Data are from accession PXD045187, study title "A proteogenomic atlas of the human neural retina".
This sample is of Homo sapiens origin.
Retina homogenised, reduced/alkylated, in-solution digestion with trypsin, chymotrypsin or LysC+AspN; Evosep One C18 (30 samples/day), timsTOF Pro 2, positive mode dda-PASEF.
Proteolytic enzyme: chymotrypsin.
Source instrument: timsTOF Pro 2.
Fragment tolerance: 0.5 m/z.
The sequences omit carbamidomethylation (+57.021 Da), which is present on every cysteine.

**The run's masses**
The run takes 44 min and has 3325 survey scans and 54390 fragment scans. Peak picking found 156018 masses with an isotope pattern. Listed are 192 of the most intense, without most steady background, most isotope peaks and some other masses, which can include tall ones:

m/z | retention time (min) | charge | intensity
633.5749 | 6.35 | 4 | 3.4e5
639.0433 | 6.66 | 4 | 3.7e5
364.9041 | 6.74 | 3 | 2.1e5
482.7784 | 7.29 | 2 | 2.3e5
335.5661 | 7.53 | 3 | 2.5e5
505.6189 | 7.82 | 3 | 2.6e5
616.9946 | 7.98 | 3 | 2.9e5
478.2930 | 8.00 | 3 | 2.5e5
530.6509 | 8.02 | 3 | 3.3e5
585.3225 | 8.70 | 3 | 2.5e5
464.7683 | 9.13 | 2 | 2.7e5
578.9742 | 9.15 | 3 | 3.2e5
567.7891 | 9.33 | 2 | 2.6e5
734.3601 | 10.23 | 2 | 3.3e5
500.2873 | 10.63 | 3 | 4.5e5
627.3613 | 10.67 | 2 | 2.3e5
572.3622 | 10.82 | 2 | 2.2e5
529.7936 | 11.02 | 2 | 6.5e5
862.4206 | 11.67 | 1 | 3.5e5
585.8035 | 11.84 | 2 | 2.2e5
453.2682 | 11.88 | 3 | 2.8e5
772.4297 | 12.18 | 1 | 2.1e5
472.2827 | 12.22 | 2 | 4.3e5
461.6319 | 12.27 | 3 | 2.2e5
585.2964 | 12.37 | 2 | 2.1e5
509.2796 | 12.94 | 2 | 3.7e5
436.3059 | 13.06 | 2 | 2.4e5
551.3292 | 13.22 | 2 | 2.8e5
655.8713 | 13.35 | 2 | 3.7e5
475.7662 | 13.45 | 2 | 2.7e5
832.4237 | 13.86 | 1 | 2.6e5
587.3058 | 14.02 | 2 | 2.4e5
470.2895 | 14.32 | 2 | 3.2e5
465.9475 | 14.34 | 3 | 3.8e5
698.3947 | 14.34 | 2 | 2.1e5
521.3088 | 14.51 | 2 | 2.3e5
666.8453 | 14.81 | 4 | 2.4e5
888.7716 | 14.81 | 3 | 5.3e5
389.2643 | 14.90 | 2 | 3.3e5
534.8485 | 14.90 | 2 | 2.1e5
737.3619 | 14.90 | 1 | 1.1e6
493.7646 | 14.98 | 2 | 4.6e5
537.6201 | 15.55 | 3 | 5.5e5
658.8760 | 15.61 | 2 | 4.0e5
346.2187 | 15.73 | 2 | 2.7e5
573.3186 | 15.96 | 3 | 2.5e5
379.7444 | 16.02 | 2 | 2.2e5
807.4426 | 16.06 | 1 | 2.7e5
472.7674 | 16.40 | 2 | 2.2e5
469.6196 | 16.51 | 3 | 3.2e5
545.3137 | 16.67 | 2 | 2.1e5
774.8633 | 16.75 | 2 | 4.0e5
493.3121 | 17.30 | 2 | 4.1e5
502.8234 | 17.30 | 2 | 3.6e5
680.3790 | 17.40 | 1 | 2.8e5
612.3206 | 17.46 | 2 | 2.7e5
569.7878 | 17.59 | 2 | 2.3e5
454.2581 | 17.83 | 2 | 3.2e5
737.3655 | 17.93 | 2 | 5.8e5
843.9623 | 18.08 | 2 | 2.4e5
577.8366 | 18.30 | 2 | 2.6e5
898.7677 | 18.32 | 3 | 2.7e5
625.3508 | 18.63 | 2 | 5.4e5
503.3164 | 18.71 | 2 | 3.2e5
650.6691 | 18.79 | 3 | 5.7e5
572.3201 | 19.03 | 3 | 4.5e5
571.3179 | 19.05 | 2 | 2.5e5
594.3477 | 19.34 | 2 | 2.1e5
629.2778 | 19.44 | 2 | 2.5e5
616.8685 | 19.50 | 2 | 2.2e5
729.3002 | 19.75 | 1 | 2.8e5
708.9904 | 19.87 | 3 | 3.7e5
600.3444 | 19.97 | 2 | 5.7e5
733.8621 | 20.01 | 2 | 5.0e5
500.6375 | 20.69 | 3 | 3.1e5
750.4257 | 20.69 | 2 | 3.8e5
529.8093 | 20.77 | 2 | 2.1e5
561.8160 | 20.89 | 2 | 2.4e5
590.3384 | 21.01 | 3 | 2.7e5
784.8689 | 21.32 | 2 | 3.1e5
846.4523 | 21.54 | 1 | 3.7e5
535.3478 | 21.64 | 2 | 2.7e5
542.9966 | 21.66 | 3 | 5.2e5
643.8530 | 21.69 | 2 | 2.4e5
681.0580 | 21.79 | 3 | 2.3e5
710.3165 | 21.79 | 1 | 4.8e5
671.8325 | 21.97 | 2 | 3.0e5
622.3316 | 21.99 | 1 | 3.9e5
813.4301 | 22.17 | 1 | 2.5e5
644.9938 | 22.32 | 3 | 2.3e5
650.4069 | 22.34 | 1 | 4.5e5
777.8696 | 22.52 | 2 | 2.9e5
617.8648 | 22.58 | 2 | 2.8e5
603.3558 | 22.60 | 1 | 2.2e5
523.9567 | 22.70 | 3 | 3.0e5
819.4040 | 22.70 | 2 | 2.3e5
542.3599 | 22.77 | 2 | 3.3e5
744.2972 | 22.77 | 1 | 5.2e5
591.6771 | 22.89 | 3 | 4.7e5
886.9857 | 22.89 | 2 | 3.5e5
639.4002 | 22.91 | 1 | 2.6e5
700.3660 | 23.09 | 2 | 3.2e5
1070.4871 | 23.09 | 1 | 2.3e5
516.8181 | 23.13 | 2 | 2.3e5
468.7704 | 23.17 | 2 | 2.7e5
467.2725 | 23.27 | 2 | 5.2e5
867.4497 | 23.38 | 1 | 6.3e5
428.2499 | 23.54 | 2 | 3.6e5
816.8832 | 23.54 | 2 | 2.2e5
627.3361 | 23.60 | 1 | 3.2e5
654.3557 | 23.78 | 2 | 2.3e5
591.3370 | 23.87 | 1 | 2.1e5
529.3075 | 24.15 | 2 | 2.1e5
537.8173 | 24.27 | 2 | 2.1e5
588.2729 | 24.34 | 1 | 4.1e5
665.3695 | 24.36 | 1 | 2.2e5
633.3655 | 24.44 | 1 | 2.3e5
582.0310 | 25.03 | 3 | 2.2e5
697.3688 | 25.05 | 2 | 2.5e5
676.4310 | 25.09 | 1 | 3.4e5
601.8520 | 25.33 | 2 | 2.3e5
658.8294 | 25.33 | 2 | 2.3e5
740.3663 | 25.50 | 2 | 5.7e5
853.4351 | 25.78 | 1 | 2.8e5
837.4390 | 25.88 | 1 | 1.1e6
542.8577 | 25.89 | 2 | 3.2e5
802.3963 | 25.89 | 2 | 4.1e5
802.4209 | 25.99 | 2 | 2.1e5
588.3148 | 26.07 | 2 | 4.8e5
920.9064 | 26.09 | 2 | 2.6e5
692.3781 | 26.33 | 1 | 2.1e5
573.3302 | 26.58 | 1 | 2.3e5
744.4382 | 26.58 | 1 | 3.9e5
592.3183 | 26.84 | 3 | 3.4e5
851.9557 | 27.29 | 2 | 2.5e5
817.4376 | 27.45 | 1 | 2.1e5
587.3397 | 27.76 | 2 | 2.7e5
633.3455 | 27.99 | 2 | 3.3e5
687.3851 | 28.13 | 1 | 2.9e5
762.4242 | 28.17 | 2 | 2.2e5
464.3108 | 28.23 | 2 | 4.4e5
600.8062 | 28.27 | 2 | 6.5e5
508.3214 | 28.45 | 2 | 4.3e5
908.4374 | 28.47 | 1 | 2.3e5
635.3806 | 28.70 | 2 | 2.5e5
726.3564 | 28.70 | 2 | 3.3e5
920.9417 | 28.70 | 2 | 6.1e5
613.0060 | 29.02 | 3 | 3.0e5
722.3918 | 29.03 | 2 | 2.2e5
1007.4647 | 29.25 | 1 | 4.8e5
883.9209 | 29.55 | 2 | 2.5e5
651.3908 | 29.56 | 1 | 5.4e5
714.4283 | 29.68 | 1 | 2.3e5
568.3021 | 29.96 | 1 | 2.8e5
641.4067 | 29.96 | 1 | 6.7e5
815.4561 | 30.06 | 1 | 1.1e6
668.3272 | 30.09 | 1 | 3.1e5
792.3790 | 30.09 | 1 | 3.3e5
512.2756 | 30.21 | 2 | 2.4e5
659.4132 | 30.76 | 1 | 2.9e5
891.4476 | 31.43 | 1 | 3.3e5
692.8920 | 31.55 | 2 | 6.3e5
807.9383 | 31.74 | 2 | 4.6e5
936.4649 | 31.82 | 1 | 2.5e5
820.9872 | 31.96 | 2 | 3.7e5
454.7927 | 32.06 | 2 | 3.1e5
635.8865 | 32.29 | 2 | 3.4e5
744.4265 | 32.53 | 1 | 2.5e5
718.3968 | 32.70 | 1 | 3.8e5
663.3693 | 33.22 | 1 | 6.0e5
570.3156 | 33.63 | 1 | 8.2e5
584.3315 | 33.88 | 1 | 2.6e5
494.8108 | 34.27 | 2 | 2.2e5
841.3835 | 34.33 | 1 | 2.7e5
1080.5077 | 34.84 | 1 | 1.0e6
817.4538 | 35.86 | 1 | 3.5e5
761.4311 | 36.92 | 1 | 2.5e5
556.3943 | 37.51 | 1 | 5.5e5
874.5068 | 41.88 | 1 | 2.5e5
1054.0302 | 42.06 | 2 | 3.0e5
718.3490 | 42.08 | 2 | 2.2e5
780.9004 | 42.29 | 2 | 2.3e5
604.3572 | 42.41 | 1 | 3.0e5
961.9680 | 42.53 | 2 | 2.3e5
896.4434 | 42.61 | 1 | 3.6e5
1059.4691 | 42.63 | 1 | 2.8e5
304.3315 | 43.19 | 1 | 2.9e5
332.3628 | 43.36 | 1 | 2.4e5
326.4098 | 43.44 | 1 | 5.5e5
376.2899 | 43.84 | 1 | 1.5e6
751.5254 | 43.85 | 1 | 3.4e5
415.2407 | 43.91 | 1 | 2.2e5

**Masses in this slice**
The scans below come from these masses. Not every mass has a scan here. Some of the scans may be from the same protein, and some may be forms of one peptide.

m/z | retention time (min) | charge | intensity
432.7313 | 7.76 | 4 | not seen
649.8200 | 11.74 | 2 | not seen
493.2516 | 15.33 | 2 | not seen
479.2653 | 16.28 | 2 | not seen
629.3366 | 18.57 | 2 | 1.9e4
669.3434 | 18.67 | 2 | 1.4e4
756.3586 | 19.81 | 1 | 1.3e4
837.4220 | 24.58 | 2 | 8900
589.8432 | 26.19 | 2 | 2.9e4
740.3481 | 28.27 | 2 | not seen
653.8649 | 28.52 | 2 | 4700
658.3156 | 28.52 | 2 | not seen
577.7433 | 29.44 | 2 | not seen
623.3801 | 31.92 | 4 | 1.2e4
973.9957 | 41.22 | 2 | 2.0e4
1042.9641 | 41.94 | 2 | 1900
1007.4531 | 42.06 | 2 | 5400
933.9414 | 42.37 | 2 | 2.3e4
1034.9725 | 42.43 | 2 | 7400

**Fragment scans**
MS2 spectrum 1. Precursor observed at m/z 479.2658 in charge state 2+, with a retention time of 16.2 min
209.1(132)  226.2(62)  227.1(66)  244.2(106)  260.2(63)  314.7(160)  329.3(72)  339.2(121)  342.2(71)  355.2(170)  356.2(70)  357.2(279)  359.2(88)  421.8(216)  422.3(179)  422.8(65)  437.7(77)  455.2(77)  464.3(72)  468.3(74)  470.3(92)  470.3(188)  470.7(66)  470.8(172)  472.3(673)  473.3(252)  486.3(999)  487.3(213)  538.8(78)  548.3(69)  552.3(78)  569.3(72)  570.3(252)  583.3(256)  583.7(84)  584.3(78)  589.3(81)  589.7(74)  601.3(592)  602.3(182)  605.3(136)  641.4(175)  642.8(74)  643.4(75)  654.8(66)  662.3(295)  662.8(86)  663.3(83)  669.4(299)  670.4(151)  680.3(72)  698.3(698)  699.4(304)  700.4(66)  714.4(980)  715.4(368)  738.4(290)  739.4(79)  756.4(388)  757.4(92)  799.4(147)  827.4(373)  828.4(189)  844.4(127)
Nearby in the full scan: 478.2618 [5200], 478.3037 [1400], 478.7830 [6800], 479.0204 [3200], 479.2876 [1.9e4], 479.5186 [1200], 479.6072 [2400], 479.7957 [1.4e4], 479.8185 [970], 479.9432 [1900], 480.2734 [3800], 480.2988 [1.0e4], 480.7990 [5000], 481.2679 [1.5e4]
Interpreted peaks: 260.2: y2 +KL, 486.3: y4 +PE, 601.3: y5 +D, 714.4: y6 +I, 421.8: y7 2+ +K, 244.2: b2 +DK, 357.2: b3 +I, 472.3: b4 +D, 569.3: b5 +P, 698.3: b6 +E, 468.3: y4-H2O, 583.3: y5-H2O, 226.2: b2-H2O, 227.1: b2-NH3, 339.2: b3-H2O, 455.2: b4-NH3, 552.3: b5-NH3, 680.3: b6-H2O, 329.3: a3, 470.3: parent-H2O 2+, 473.3: b4 isotope, 487.3: y4 isotope, 602.3: y5 isotope, 699.4: b6 isotope, 715.4: y6 isotope
Call: DKIDPEKL
Chance of being right: 0.99
Close rivals: none found
Source protein: Acyl carrier protein, mitochondrial (NDUFAB1, O14561)

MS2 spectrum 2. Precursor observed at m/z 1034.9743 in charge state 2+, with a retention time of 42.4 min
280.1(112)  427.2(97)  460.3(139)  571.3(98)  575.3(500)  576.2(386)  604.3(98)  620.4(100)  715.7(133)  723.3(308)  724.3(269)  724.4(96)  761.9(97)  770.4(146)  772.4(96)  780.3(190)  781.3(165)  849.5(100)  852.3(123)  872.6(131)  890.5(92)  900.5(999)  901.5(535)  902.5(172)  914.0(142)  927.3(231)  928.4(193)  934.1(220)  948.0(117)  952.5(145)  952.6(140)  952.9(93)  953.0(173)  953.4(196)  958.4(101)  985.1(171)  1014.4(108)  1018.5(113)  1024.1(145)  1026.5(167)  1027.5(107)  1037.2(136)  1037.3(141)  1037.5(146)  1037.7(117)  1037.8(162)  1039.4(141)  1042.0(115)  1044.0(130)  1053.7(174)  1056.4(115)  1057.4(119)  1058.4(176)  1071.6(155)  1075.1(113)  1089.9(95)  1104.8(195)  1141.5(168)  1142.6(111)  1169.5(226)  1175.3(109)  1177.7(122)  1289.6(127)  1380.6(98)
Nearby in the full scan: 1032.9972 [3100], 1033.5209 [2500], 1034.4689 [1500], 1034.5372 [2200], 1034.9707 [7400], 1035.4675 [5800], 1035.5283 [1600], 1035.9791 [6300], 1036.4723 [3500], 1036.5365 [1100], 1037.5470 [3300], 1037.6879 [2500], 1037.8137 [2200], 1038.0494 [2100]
Interpreted peaks: 460.3: y4, 575.3: y5 +D, 900.5: y8 +PDI, 1142.6: y10 +EI, 1289.6: y11 +F, 934.1: y16 2+, 723.3: b6, 780.3: b7 +G, 927.3: b8 +F, 1056.4: b9 +E, 1169.5: b10 +I, 1141.5: a10, 901.5: y8 isotope
Call: AMEDEFGFEIPDIDAEKL
Chance of being right: 0.99
Close rivals: none found
Source protein: Acyl carrier protein, mitochondrial (NDUFAB1, O14561)

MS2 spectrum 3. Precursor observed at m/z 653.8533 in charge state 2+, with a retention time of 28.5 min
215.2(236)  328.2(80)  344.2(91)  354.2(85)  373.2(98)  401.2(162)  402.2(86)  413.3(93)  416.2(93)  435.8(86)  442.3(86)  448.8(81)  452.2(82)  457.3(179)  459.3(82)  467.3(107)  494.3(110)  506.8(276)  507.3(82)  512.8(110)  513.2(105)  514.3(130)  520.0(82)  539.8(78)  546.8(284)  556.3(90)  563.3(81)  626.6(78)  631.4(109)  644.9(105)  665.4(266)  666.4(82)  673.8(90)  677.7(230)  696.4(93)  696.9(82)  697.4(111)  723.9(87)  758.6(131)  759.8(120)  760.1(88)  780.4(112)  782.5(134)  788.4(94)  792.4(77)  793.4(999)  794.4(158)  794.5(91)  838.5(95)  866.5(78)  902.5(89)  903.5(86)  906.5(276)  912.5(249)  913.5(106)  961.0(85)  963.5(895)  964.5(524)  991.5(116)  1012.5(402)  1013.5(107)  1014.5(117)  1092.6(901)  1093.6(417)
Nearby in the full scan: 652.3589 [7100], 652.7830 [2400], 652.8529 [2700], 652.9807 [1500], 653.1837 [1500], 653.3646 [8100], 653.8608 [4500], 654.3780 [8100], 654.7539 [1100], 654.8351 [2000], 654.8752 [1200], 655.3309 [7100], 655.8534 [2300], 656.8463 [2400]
Interpreted peaks: 665.4: y5, 793.4: y6 +Q, 906.5: y7 +I, 963.5: y8 +G, 1092.6: y9 +E, 546.8: y9 2+, 215.2: b2 +TL, 344.2: b3 +E, 401.2: b4 +G, 514.3: b5 +I, 1012.5: b9, 373.2: a4, 644.9: parent-H2O 2+, 666.4: y5 isotope, 794.4: y6 isotope, 964.5: y8 isotope, 1013.5: b9 isotope, 1093.6: y9 isotope
Call: TLEGIQDRVLY
Chance of being right: 0.99
Close rivals: none found
Source protein: Acyl carrier protein, mitochondrial (NDUFAB1, O14561)

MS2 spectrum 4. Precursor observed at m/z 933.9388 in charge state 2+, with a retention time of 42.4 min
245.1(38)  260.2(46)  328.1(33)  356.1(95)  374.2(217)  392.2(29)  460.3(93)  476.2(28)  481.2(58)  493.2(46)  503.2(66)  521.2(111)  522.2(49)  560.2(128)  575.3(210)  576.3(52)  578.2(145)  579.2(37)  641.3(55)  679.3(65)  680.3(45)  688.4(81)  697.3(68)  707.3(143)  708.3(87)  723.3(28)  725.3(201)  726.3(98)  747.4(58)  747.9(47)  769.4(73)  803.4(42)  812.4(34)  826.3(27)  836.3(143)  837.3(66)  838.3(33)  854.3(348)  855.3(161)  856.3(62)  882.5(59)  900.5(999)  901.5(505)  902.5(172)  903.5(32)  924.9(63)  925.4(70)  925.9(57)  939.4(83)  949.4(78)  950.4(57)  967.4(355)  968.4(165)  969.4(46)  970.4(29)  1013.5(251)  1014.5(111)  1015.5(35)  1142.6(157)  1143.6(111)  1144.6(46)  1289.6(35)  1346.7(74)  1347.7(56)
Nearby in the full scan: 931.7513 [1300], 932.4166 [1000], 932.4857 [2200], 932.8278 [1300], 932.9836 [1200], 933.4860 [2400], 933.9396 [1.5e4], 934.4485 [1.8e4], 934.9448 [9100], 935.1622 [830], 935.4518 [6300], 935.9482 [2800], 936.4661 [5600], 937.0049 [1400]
Against scan 2, this peptide measures about 202.07 Da lighter. The peaks in common include that scan's y4, y5, y8, y10 and y11. Moved by the same mass: that scan's b6 to 521.2 (b4 here), b7 to 578.2 (b5 here), b8 to 725.3 (b6 here), b9 to 854.3 (b7 here), b10 to 967.4 (b8 here).
Interpreted peaks: 260.2: y2 +KL, 460.3: y4 +AE, 575.3: y5 +D, 688.4: y6 +I, 803.4: y7 +D, 900.5: y8 +P, 1013.5: y9 +I, 1142.6: y10 +E, 1289.6: y11 +F, 1346.7: y12 +G, 747.4: y13 2+ +F, 245.1: b2 +ED, 374.2: b3 +E, 521.2: b4 +F, 578.2: b5 +G, 725.3: b6 +F, 854.3: b7 +E, 967.4: b8 +I, 882.5: y8-H2O, 356.1: b3-H2O, 503.2: b4-H2O, 560.2: b5-H2O, 707.3: b6-H2O, 836.3: b7-H2O, 949.4: b8-H2O, 493.2: a4, 697.3: a6, 826.3: a7, 939.4: a8, 924.9: parent-H2O 2+, 522.2: b4 isotope, 576.3: y5 isotope, 579.2: b5 isotope, 726.3: b6 isotope, 855.3: b7 isotope, 901.5: y8 isotope, 950.4: b8-H2O isotope, 968.4: b8 isotope, 1014.5: y9 isotope, 1143.6: y10 isotope, 1347.7: y12 isotope
Call: EDEFGFEIPDIDAEKL
Chance of being right: 0.99
Close rivals: none found
Source protein: Acyl carrier protein, mitochondrial (NDUFAB1, O14561)

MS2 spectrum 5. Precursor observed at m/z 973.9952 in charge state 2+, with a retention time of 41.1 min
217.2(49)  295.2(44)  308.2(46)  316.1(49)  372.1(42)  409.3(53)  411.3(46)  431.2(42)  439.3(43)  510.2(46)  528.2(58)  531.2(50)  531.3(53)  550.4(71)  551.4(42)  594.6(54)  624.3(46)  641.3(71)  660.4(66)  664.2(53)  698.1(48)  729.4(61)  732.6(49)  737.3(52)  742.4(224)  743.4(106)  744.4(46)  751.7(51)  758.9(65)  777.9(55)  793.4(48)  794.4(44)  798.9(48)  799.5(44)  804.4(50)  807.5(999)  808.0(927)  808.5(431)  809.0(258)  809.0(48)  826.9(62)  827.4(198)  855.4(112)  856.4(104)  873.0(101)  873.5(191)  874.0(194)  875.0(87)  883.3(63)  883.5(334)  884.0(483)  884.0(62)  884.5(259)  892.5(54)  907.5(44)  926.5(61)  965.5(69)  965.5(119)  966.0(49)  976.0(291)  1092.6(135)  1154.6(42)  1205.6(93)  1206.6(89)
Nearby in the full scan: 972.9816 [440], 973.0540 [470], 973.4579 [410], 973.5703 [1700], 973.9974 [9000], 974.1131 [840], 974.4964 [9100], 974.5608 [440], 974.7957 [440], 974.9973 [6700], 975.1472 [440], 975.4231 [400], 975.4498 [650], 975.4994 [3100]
Compared with scan 3, this peptide measures about 640.28 Da heavier. The peaks in common include scan 3's y6 and y9. Shifted by that mass: that scan's b2 to 855.4 (b8 here), b5 to 1154.6 (b11 here).
Interpreted peaks: 295.2: y2 +LY, 550.4: y4 +RV, 793.4: y6 +QD, 1092.6: y9 +EGI, 1205.6: y10 +L, 758.9: y13 2+ +PLT, 807.5: y14 2+ +P, 873.0: y15 2+ +M, 431.2: b4, 528.2: b5 +P, 641.3: b6 +L, 742.4: b7 +T, 855.4: b8 +L, 1154.6: b11 +EGI, 884.0: b16 2+, 316.1: b3-H2O, 510.2: b5-H2O, 743.4: b7 isotope, 1206.6: y10 isotope
Call: SDMPPLTLEGIQDRVLY
Chance of being right: 0.99
Close rivals: none found
Source protein: Acyl carrier protein, mitochondrial (NDUFAB1, O14561)

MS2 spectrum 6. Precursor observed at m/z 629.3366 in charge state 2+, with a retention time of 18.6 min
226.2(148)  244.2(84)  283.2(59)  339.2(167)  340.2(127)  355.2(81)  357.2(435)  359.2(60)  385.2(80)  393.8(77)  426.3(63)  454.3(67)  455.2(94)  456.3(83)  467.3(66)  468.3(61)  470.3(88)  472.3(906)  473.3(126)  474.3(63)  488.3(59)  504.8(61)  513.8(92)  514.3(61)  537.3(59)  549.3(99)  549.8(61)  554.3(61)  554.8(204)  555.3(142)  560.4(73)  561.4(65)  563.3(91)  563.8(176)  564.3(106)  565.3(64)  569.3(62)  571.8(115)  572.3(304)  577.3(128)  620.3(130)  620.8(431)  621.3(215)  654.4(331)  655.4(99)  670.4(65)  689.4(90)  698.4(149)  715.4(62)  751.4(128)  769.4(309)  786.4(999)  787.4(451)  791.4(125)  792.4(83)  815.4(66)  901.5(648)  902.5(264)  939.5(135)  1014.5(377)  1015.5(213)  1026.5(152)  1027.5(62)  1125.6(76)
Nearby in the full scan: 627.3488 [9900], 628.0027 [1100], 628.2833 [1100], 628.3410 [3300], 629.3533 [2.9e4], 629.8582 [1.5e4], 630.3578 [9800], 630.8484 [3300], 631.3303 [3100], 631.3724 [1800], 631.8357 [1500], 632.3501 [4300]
Against scan 1, the neutral mass is about 300.14 Da heavier. Recurring here: scan 1's b2, b3, b4, b5 and b6. Shifted by that mass, divided by the ion's charge: scan 1's y2 to 560.4 (y5 here), y4 to 786.4 (y7 here), y5 to 901.5 (y8 here), y6 to 1014.5 (y9 here), y7 2+ to 571.8 (y10 2+ here).
Interpreted peaks: 560.4: y5, 689.4: y6 +E, 786.4: y7 +P, 393.8: y7 2+, 901.5: y8 +D, 1014.5: y9 +I, 571.8: y10 2+ +K, 244.2: b2 +DK, 357.2: b3 +I, 472.3: b4 +D, 569.3: b5 +P, 698.4: b6 +E, 939.5: b8 +KL, 470.3: b8 2+, 1026.5: b9 +S, 513.8: b9 2+, 769.4: y7-NH3, 226.2: b2-H2O, 339.2: b3-H2O, 454.3: b4-H2O, 455.2: b4-NH3, 670.4: a6, 620.3: parent-H2O 2+, 473.3: b4 isotope, 787.4: y7 isotope, 902.5: y8 isotope, 1015.5: y9 isotope, 1027.5: b9 isotope
Call: DKIDPEKLSVN
Chance of being right: 0.99
Close rivals: none found
Source protein: Acyl carrier protein, mitochondrial (NDUFAB1, O14561)

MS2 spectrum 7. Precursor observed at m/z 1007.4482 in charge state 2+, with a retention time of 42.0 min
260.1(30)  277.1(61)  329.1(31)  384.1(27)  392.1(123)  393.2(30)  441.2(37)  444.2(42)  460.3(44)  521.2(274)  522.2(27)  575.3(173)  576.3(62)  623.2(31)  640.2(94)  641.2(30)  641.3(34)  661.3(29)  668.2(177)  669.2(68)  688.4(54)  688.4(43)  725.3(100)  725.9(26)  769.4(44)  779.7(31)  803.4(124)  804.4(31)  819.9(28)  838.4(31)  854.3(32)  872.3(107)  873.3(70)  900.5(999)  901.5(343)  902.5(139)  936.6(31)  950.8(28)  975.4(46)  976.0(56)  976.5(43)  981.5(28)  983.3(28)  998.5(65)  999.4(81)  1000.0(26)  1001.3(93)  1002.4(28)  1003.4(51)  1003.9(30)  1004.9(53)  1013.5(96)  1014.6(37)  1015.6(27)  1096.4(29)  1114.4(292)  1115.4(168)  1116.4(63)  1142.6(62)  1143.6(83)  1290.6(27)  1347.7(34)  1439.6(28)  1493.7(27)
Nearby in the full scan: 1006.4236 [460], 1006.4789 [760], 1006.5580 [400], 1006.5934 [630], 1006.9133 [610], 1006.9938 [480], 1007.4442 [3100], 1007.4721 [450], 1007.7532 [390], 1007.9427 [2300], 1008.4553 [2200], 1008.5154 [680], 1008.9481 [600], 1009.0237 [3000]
Against scan 2, this peptide measures about 55.05 Da lighter. Recurring here: scan 2's y4, y5, y8 and y10. Shifted by that mass: that scan's b6 to 668.2 (b5 here), b7 to 725.3 (b6 here), b8 to 872.3 (b7 here), b9 to 1001.3 (b8 here), b10 to 1114.4 (b9 here).
Interpreted peaks: 460.3: y4, 575.3: y5 +D, 688.4: y6 +I, 803.4: y7 +D, 900.5: y8 +P, 1013.5: y9 +I, 1142.6: y10 +E, 1493.7: y13 +FGF, 277.1: b2 +M[+15.9949]E, 392.1: b3 +D, 521.2: b4 +E, 668.2: b5 +F, 725.3: b6 +G, 872.3: b7 +F, 1001.3: b8 +E, 1114.4: b9 +I, 1439.6: b12 +PDI, 854.3: b7-H2O, 983.3: b8-H2O, 1096.4: b9-H2O, 640.2: a5, 998.5: parent-H2O 2+, 393.2: b3 isotope, 522.2: b4 isotope, 576.3: y5 isotope, 669.2: b5 isotope, 804.4: y7 isotope, 873.3: b7 isotope, 901.5: y8 isotope, 1002.4: b8 isotope, 1014.6: y9 isotope, 1115.4: b9 isotope
Call: M[+15.9949]EDEFGFEIPDIDAEKL
Chance of being right: 0.99
Close rivals: none found
Source protein: Acyl carrier protein, mitochondrial (NDUFAB1, O14561)

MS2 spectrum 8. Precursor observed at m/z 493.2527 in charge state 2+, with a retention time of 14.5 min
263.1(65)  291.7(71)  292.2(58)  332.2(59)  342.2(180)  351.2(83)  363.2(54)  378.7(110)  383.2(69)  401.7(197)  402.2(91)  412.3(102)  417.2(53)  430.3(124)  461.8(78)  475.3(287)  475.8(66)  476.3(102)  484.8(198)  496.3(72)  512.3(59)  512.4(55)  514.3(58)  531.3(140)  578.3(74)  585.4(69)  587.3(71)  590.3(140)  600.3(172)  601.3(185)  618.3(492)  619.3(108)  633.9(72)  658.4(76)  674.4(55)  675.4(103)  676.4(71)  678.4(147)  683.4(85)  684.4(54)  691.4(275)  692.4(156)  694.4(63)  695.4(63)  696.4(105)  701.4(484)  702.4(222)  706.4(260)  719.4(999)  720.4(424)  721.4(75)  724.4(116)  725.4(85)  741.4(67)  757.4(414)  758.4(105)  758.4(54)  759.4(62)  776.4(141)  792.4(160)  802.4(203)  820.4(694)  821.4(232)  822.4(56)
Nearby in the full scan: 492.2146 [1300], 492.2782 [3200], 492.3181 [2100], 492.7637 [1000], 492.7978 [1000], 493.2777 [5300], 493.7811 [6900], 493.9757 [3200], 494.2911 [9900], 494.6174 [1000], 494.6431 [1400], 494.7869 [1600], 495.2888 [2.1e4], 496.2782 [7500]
Interpreted peaks: none made
Call: no confident match

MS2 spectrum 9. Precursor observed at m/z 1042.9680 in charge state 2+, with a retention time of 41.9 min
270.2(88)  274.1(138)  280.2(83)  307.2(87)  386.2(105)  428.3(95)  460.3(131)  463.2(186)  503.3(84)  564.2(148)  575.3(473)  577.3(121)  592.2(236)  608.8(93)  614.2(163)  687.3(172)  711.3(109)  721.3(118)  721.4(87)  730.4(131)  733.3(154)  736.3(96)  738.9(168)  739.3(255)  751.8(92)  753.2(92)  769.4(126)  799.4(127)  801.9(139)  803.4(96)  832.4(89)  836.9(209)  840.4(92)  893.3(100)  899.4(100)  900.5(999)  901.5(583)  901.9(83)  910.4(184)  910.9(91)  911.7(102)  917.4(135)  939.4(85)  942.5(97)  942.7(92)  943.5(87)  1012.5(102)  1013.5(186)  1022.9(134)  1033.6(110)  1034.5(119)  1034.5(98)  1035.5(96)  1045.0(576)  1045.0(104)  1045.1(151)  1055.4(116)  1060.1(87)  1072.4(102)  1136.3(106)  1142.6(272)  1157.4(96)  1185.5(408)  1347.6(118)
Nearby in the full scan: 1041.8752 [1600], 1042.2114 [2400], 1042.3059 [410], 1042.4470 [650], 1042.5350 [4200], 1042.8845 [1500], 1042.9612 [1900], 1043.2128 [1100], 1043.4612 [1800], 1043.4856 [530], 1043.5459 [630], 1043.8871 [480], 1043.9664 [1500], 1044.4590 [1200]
Compared with scan 2, the neutral mass is about 15.99 Da heavier. Recurring here: that scan's y4, y5, y8 and y10. Shifted by that mass: that scan's b6 to 739.3, b9 to 1072.4, b10 to 1185.5.
Interpreted peaks: 460.3: y4, 575.3: y5 +D, 803.4: y7 +DI, 900.5: y8 +P, 1013.5: y9 +I, 1142.6: y10 +E, 463.2: b4, 592.2: b5 +E, 739.3: b6 +F, 1072.4: b9 +GFE, 1185.5: b10 +I, 721.3: b6-H2O, 564.2: a5, 711.3: a6, 1157.4: a10, 901.5: y8 isotope
Call: AM[+15.9949]EDEFGFEIPDIDAEKL
Chance of being right: 0.99
Close rivals: none found
Source protein: Acyl carrier protein, mitochondrial (NDUFAB1, O14561)

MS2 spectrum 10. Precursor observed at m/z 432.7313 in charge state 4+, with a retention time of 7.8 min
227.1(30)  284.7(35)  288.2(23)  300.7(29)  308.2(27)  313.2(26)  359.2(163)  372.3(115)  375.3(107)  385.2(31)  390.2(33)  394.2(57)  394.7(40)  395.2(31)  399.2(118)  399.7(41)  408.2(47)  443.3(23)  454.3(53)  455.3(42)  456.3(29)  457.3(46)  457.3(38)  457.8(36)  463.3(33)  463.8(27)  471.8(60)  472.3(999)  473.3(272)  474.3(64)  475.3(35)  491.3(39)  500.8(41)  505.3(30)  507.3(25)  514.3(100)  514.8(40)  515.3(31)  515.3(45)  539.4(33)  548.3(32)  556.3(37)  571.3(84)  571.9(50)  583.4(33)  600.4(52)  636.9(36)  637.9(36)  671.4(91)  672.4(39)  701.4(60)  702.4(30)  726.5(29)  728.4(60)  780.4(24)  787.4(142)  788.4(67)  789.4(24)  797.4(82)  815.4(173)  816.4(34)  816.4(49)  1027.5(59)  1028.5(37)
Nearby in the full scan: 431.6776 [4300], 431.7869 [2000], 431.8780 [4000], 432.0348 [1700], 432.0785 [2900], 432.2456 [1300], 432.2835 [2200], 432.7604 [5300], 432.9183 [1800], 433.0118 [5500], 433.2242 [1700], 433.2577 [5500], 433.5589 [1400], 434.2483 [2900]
Interpreted peaks: 288.2: y2 +RL, 375.3: y3 +S, 472.3: y4 +P, 600.4: y5 +K, 701.4: y6 +T, 500.8: y9 2+ +SPD, 372.3: b3 +SRK, 556.3: b5 +PS, 671.4: b6 +D, 728.4: b7 +G, 815.4: b8 +S, 408.2: b8 2+, 1027.5: b10 +PD, 514.3: b10 2+, 454.3: y4-H2O, 583.4: y5-NH3, 227.1: b2-NH3, 797.4: b8-H2O, 399.2: b8-H2O 2+, 787.4: a8, 473.3: y4 isotope, 672.4: b6 isotope, 702.4: y6 isotope, 1028.5: b10 isotope
Call: SRKPSDGSPDTKPSRL
Chance of being right: 0.99
Close rivals: none found
Source protein: Proline-rich protein PRCC (PRCC, Q92733)

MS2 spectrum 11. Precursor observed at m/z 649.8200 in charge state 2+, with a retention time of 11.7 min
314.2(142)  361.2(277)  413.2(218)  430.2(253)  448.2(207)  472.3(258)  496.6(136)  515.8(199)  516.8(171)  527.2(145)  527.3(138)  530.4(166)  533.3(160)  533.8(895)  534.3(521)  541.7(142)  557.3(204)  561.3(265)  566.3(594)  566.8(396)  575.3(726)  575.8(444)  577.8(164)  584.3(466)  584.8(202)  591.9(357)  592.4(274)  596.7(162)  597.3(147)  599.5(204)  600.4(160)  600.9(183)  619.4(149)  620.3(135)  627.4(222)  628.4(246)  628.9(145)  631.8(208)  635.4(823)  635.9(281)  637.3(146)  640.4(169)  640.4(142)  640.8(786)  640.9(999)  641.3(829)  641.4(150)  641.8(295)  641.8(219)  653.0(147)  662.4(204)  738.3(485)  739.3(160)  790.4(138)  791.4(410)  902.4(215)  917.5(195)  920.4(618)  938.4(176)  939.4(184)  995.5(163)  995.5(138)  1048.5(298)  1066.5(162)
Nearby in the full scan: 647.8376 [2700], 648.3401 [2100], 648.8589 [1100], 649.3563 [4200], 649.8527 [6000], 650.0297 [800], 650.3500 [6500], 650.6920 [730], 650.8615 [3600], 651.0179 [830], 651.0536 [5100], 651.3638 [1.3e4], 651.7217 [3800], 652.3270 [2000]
Interpreted peaks: 637.3: y5, 738.3: y6 +T, 938.4: y8 +SL, 1066.5: y9 +K, 533.8: y9 2+, 584.3: y10 2+ +T, 361.2: b3 +MTK, 448.2: b4 +S, 561.3: b5 +L, 662.4: b6 +T, 791.4: b7 +E, 920.4: b8 +E, 1048.5: b9 +K, 430.2: b4-H2O, 902.4: b8-H2O, 575.3: b10 2+ or y10-H2O 2+, 640.9: parent-H2O 2+, 739.3: y6 isotope
Call: MTKSLTEEKTM
Chance of being right: 0.99
Close rivals: none found
Source protein: Proline-rich protein PRCC (PRCC, Q92733)

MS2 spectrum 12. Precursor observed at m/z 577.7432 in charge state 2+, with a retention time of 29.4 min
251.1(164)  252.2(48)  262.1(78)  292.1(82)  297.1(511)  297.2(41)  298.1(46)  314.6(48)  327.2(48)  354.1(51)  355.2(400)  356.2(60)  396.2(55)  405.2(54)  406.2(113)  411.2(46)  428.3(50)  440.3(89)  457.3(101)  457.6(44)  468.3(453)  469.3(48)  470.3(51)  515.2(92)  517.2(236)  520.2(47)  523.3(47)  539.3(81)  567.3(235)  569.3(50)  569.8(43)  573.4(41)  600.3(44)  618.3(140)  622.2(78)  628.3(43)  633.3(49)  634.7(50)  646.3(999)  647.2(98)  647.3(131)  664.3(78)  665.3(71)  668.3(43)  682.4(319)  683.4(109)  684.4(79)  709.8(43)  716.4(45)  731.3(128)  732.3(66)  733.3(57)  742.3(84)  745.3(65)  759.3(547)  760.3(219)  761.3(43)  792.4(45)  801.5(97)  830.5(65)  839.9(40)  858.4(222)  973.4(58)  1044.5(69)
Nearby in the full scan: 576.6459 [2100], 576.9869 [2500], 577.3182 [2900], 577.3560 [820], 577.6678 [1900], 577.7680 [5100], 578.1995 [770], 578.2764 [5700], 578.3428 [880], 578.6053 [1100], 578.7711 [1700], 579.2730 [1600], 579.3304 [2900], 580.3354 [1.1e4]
Interpreted peaks: 297.1: y2 +DY, 396.2: y3 +V, 292.1: b2 +MC, 517.2: b4 +PQ, 646.3: b5 +E, 759.3: b6 +I, 858.4: b7 +V, 973.4: b8 +D, 628.3: b5-H2O, 742.3: b6-NH3, 618.3: a5, 731.3: a6, 830.5: a7, 647.2: b5 isotope, 760.3: b6 isotope
Call: MCPQEIVDY
Chance of being right: 0.99
Close rivals: none found
Source protein: Acyl carrier protein, mitochondrial (NDUFAB1, O14561)

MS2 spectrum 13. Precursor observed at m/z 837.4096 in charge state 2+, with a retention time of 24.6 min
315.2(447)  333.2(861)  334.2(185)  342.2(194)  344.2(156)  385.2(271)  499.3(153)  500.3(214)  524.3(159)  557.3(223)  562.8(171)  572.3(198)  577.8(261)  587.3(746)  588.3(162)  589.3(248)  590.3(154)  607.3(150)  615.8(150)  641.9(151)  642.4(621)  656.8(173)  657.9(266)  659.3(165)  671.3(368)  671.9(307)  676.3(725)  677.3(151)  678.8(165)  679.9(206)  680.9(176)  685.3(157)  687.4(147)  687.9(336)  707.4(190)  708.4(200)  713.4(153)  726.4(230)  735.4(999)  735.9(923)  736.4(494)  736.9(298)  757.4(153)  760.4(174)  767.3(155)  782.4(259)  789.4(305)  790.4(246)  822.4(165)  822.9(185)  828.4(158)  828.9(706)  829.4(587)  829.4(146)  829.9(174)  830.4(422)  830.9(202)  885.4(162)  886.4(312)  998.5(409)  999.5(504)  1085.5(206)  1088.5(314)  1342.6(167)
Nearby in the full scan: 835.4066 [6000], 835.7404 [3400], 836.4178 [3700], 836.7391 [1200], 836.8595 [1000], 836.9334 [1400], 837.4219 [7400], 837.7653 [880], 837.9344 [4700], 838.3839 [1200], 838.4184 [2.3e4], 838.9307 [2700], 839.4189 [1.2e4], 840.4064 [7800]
Interpreted peaks: 333.2: y2 +QW, 589.3: y5 +GAQ, 676.3: y6 +S, 789.4: y7 +L, 342.2: b3 +VEI, 642.4: b6 +KGD, 757.4: b7 +D, 885.4: b8 +Q, 998.5: b9 +L, 1085.5: b10 +S, 607.3: b12 2+ +GA, 671.3: b13 2+ +Q, 735.4: b14 2+ +Q, 315.2: y2-H2O, 572.3: y5-NH3, 659.3: y6-NH3, 499.3: a5, 828.4: parent-H2O 2+, 677.3: y6 isotope
Call: VEIKGDDQLSGAQQW
Chance of being right: 0.99
Close rivals: none found
Source protein: Proline-rich protein PRCC (PRCC, Q92733)

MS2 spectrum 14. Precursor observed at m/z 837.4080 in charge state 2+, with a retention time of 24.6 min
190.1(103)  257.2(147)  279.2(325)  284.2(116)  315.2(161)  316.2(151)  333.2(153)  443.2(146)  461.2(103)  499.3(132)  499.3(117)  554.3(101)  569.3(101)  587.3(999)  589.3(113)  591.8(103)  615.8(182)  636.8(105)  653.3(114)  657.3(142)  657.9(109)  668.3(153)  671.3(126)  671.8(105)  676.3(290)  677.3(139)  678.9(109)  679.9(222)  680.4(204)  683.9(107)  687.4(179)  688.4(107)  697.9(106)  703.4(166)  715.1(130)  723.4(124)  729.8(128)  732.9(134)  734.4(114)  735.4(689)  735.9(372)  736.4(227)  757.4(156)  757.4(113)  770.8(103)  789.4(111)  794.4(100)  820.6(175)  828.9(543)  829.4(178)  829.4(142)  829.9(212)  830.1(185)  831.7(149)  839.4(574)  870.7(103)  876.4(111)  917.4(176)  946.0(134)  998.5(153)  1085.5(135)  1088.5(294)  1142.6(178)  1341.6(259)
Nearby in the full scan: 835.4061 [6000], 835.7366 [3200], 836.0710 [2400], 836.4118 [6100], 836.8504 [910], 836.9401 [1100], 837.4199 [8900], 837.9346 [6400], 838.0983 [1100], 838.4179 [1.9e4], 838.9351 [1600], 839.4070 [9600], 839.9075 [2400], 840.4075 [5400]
Same precursor as scan 13 and at about the same time. Shared peaks include that scan's b7, b9, b10, b14 2+, y2, y5, y6 and y7.
Interpreted peaks: 333.2: y2 +QW, 461.2: y3 +Q, 589.3: y5 +GA, 676.3: y6 +S, 789.4: y7 +L, 917.4: y8 +Q, 723.4: y13 2+, 757.4: b7, 998.5: b9 +QL, 1085.5: b10 +S, 1142.6: b11 +G, 1341.6: b13 +AQ, 735.4: b14 2+ +Q, 315.2: y2-H2O, 499.3: a5, 443.2: y3-H2O or b8 2+, 677.3: y6 isotope
Call: VEIKGDDQLSGAQQW
Chance of being right: 0.99
Close rivals: none found
Source protein: Proline-rich protein PRCC (PRCC, Q92733)

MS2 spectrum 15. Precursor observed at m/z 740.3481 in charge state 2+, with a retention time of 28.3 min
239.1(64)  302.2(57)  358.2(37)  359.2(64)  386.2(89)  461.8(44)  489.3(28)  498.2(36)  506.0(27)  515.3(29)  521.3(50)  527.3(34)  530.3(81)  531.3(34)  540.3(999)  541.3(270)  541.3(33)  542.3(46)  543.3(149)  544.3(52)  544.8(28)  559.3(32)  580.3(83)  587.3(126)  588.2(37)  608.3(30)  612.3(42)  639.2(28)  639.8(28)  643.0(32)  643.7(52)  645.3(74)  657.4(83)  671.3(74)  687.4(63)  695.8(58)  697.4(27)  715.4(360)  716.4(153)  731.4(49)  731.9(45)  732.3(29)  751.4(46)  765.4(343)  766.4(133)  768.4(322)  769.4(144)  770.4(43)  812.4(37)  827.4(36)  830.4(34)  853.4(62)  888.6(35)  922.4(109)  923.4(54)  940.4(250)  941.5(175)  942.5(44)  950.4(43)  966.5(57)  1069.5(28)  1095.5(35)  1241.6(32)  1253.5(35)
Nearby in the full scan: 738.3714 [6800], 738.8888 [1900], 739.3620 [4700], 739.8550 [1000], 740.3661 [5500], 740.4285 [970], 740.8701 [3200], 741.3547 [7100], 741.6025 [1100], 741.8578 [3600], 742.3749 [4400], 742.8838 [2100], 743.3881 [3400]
Interpreted peaks: 239.1: y2 +GY, 386.2: y3 +F, 540.3: y5 +PG, 765.4: y7 +PQ, 950.4: y9 +GQ, 530.3: b5, 587.3: b6 +G, 715.4: b7 +Q, 812.4: b8 +P, 940.4: b9 +Q, 1241.6: b12 +PGF, 1095.5: y10-H2O, 697.4: b7-H2O, 922.4: b9-H2O, 559.3: a6, 687.4: a7, 731.4: parent-H2O 2+, 531.3: b5 isotope, 541.3: y5 isotope, 588.2: b6 isotope, 716.4: b7 isotope, 766.4: y7 isotope, 941.5: b9 isotope
Call: TAPPYGQPQPGFGY
Chance of being right: 0.99
Close rivals: none found
Source protein: Clathrin heavy chain 1 (CLTC, Q00610)

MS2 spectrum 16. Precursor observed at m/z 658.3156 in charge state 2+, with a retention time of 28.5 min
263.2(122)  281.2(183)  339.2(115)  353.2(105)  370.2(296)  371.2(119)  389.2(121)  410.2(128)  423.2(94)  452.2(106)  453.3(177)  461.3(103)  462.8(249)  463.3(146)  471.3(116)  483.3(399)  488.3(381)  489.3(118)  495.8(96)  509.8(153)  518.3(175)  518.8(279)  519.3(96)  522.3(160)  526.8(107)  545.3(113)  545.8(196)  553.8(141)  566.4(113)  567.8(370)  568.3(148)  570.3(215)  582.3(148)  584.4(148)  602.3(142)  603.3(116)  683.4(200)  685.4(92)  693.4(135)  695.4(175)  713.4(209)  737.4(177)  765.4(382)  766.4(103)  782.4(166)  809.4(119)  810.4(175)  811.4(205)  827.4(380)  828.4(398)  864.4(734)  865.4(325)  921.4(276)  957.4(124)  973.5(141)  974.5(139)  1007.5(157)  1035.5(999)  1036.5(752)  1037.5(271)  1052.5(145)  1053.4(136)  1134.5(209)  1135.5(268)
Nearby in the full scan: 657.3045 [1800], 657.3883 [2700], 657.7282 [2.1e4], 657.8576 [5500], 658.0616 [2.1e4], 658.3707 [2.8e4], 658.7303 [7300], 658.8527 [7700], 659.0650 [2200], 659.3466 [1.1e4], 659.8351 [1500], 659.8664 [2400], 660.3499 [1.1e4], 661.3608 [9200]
Interpreted peaks: 281.2: y2 +VY, 452.2: y4 +GN, 973.5: y9, 765.4: b7, 864.4: b8 +V, 921.4: b9 +G, 1035.5: b10 +N, 1134.5: b11 +V, 567.8: b11 2+, 263.2: y2-H2O, 737.4: a7, 766.4: b7 isotope, 865.4: b8 isotope, 1036.5: b10 isotope
Call: DNLGDHLVGNVY
Chance of being right: 0.99
Close rivals: none found
Source protein: Splicing factor U2AF 35 kDa subunit (U2AF1, Q01081) (or a close relative)

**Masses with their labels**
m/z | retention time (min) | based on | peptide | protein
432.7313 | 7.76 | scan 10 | SRKPSDGSPDTKPSRL | PRCC
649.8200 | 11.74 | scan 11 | MTKSLTEEKTM | PRCC
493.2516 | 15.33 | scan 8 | unknown | -
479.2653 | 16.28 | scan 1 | DKIDPEKL | NDUFAB1
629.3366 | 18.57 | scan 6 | DKIDPEKLSVN | NDUFAB1
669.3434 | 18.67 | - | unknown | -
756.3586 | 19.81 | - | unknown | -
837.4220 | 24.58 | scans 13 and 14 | VEIKGDDQLSGAQQW | PRCC
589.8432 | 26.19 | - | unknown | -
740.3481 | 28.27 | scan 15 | TAPPYGQPQPGFGY | CLTC
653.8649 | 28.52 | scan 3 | TLEGIQDRVLY | NDUFAB1
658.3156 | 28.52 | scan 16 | DNLGDHLVGNVY | U2AF1 (or a close relative)
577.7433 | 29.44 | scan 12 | MCPQEIVDY | NDUFAB1
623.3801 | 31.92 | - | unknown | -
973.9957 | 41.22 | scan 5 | SDMPPLTLEGIQDRVLY | NDUFAB1
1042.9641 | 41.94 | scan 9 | AM[+15.9949]EDEFGFEIPDIDAEKL | NDUFAB1
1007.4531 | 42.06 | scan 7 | M[+15.9949]EDEFGFEIPDIDAEKL | NDUFAB1
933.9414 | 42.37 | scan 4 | EDEFGFEIPDIDAEKL | NDUFAB1
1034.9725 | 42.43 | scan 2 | AMEDEFGFEIPDIDAEKL | NDUFAB1

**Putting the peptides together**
- Scans 1, 2, 3, 4, 5, 6, 7, 9 and 12: 8 peptides of Acyl carrier protein, mitochondrial (NDUFAB1, O14561). These scans cover residues 69-85, 91-101 and 121-147 of its 156 residues.
- Scans 10, 11, 13 and 14: 3 peptides of Proline-rich protein PRCC (PRCC, Q92733). These scans cover residues 205-220 and 411-436 of its 491 residues.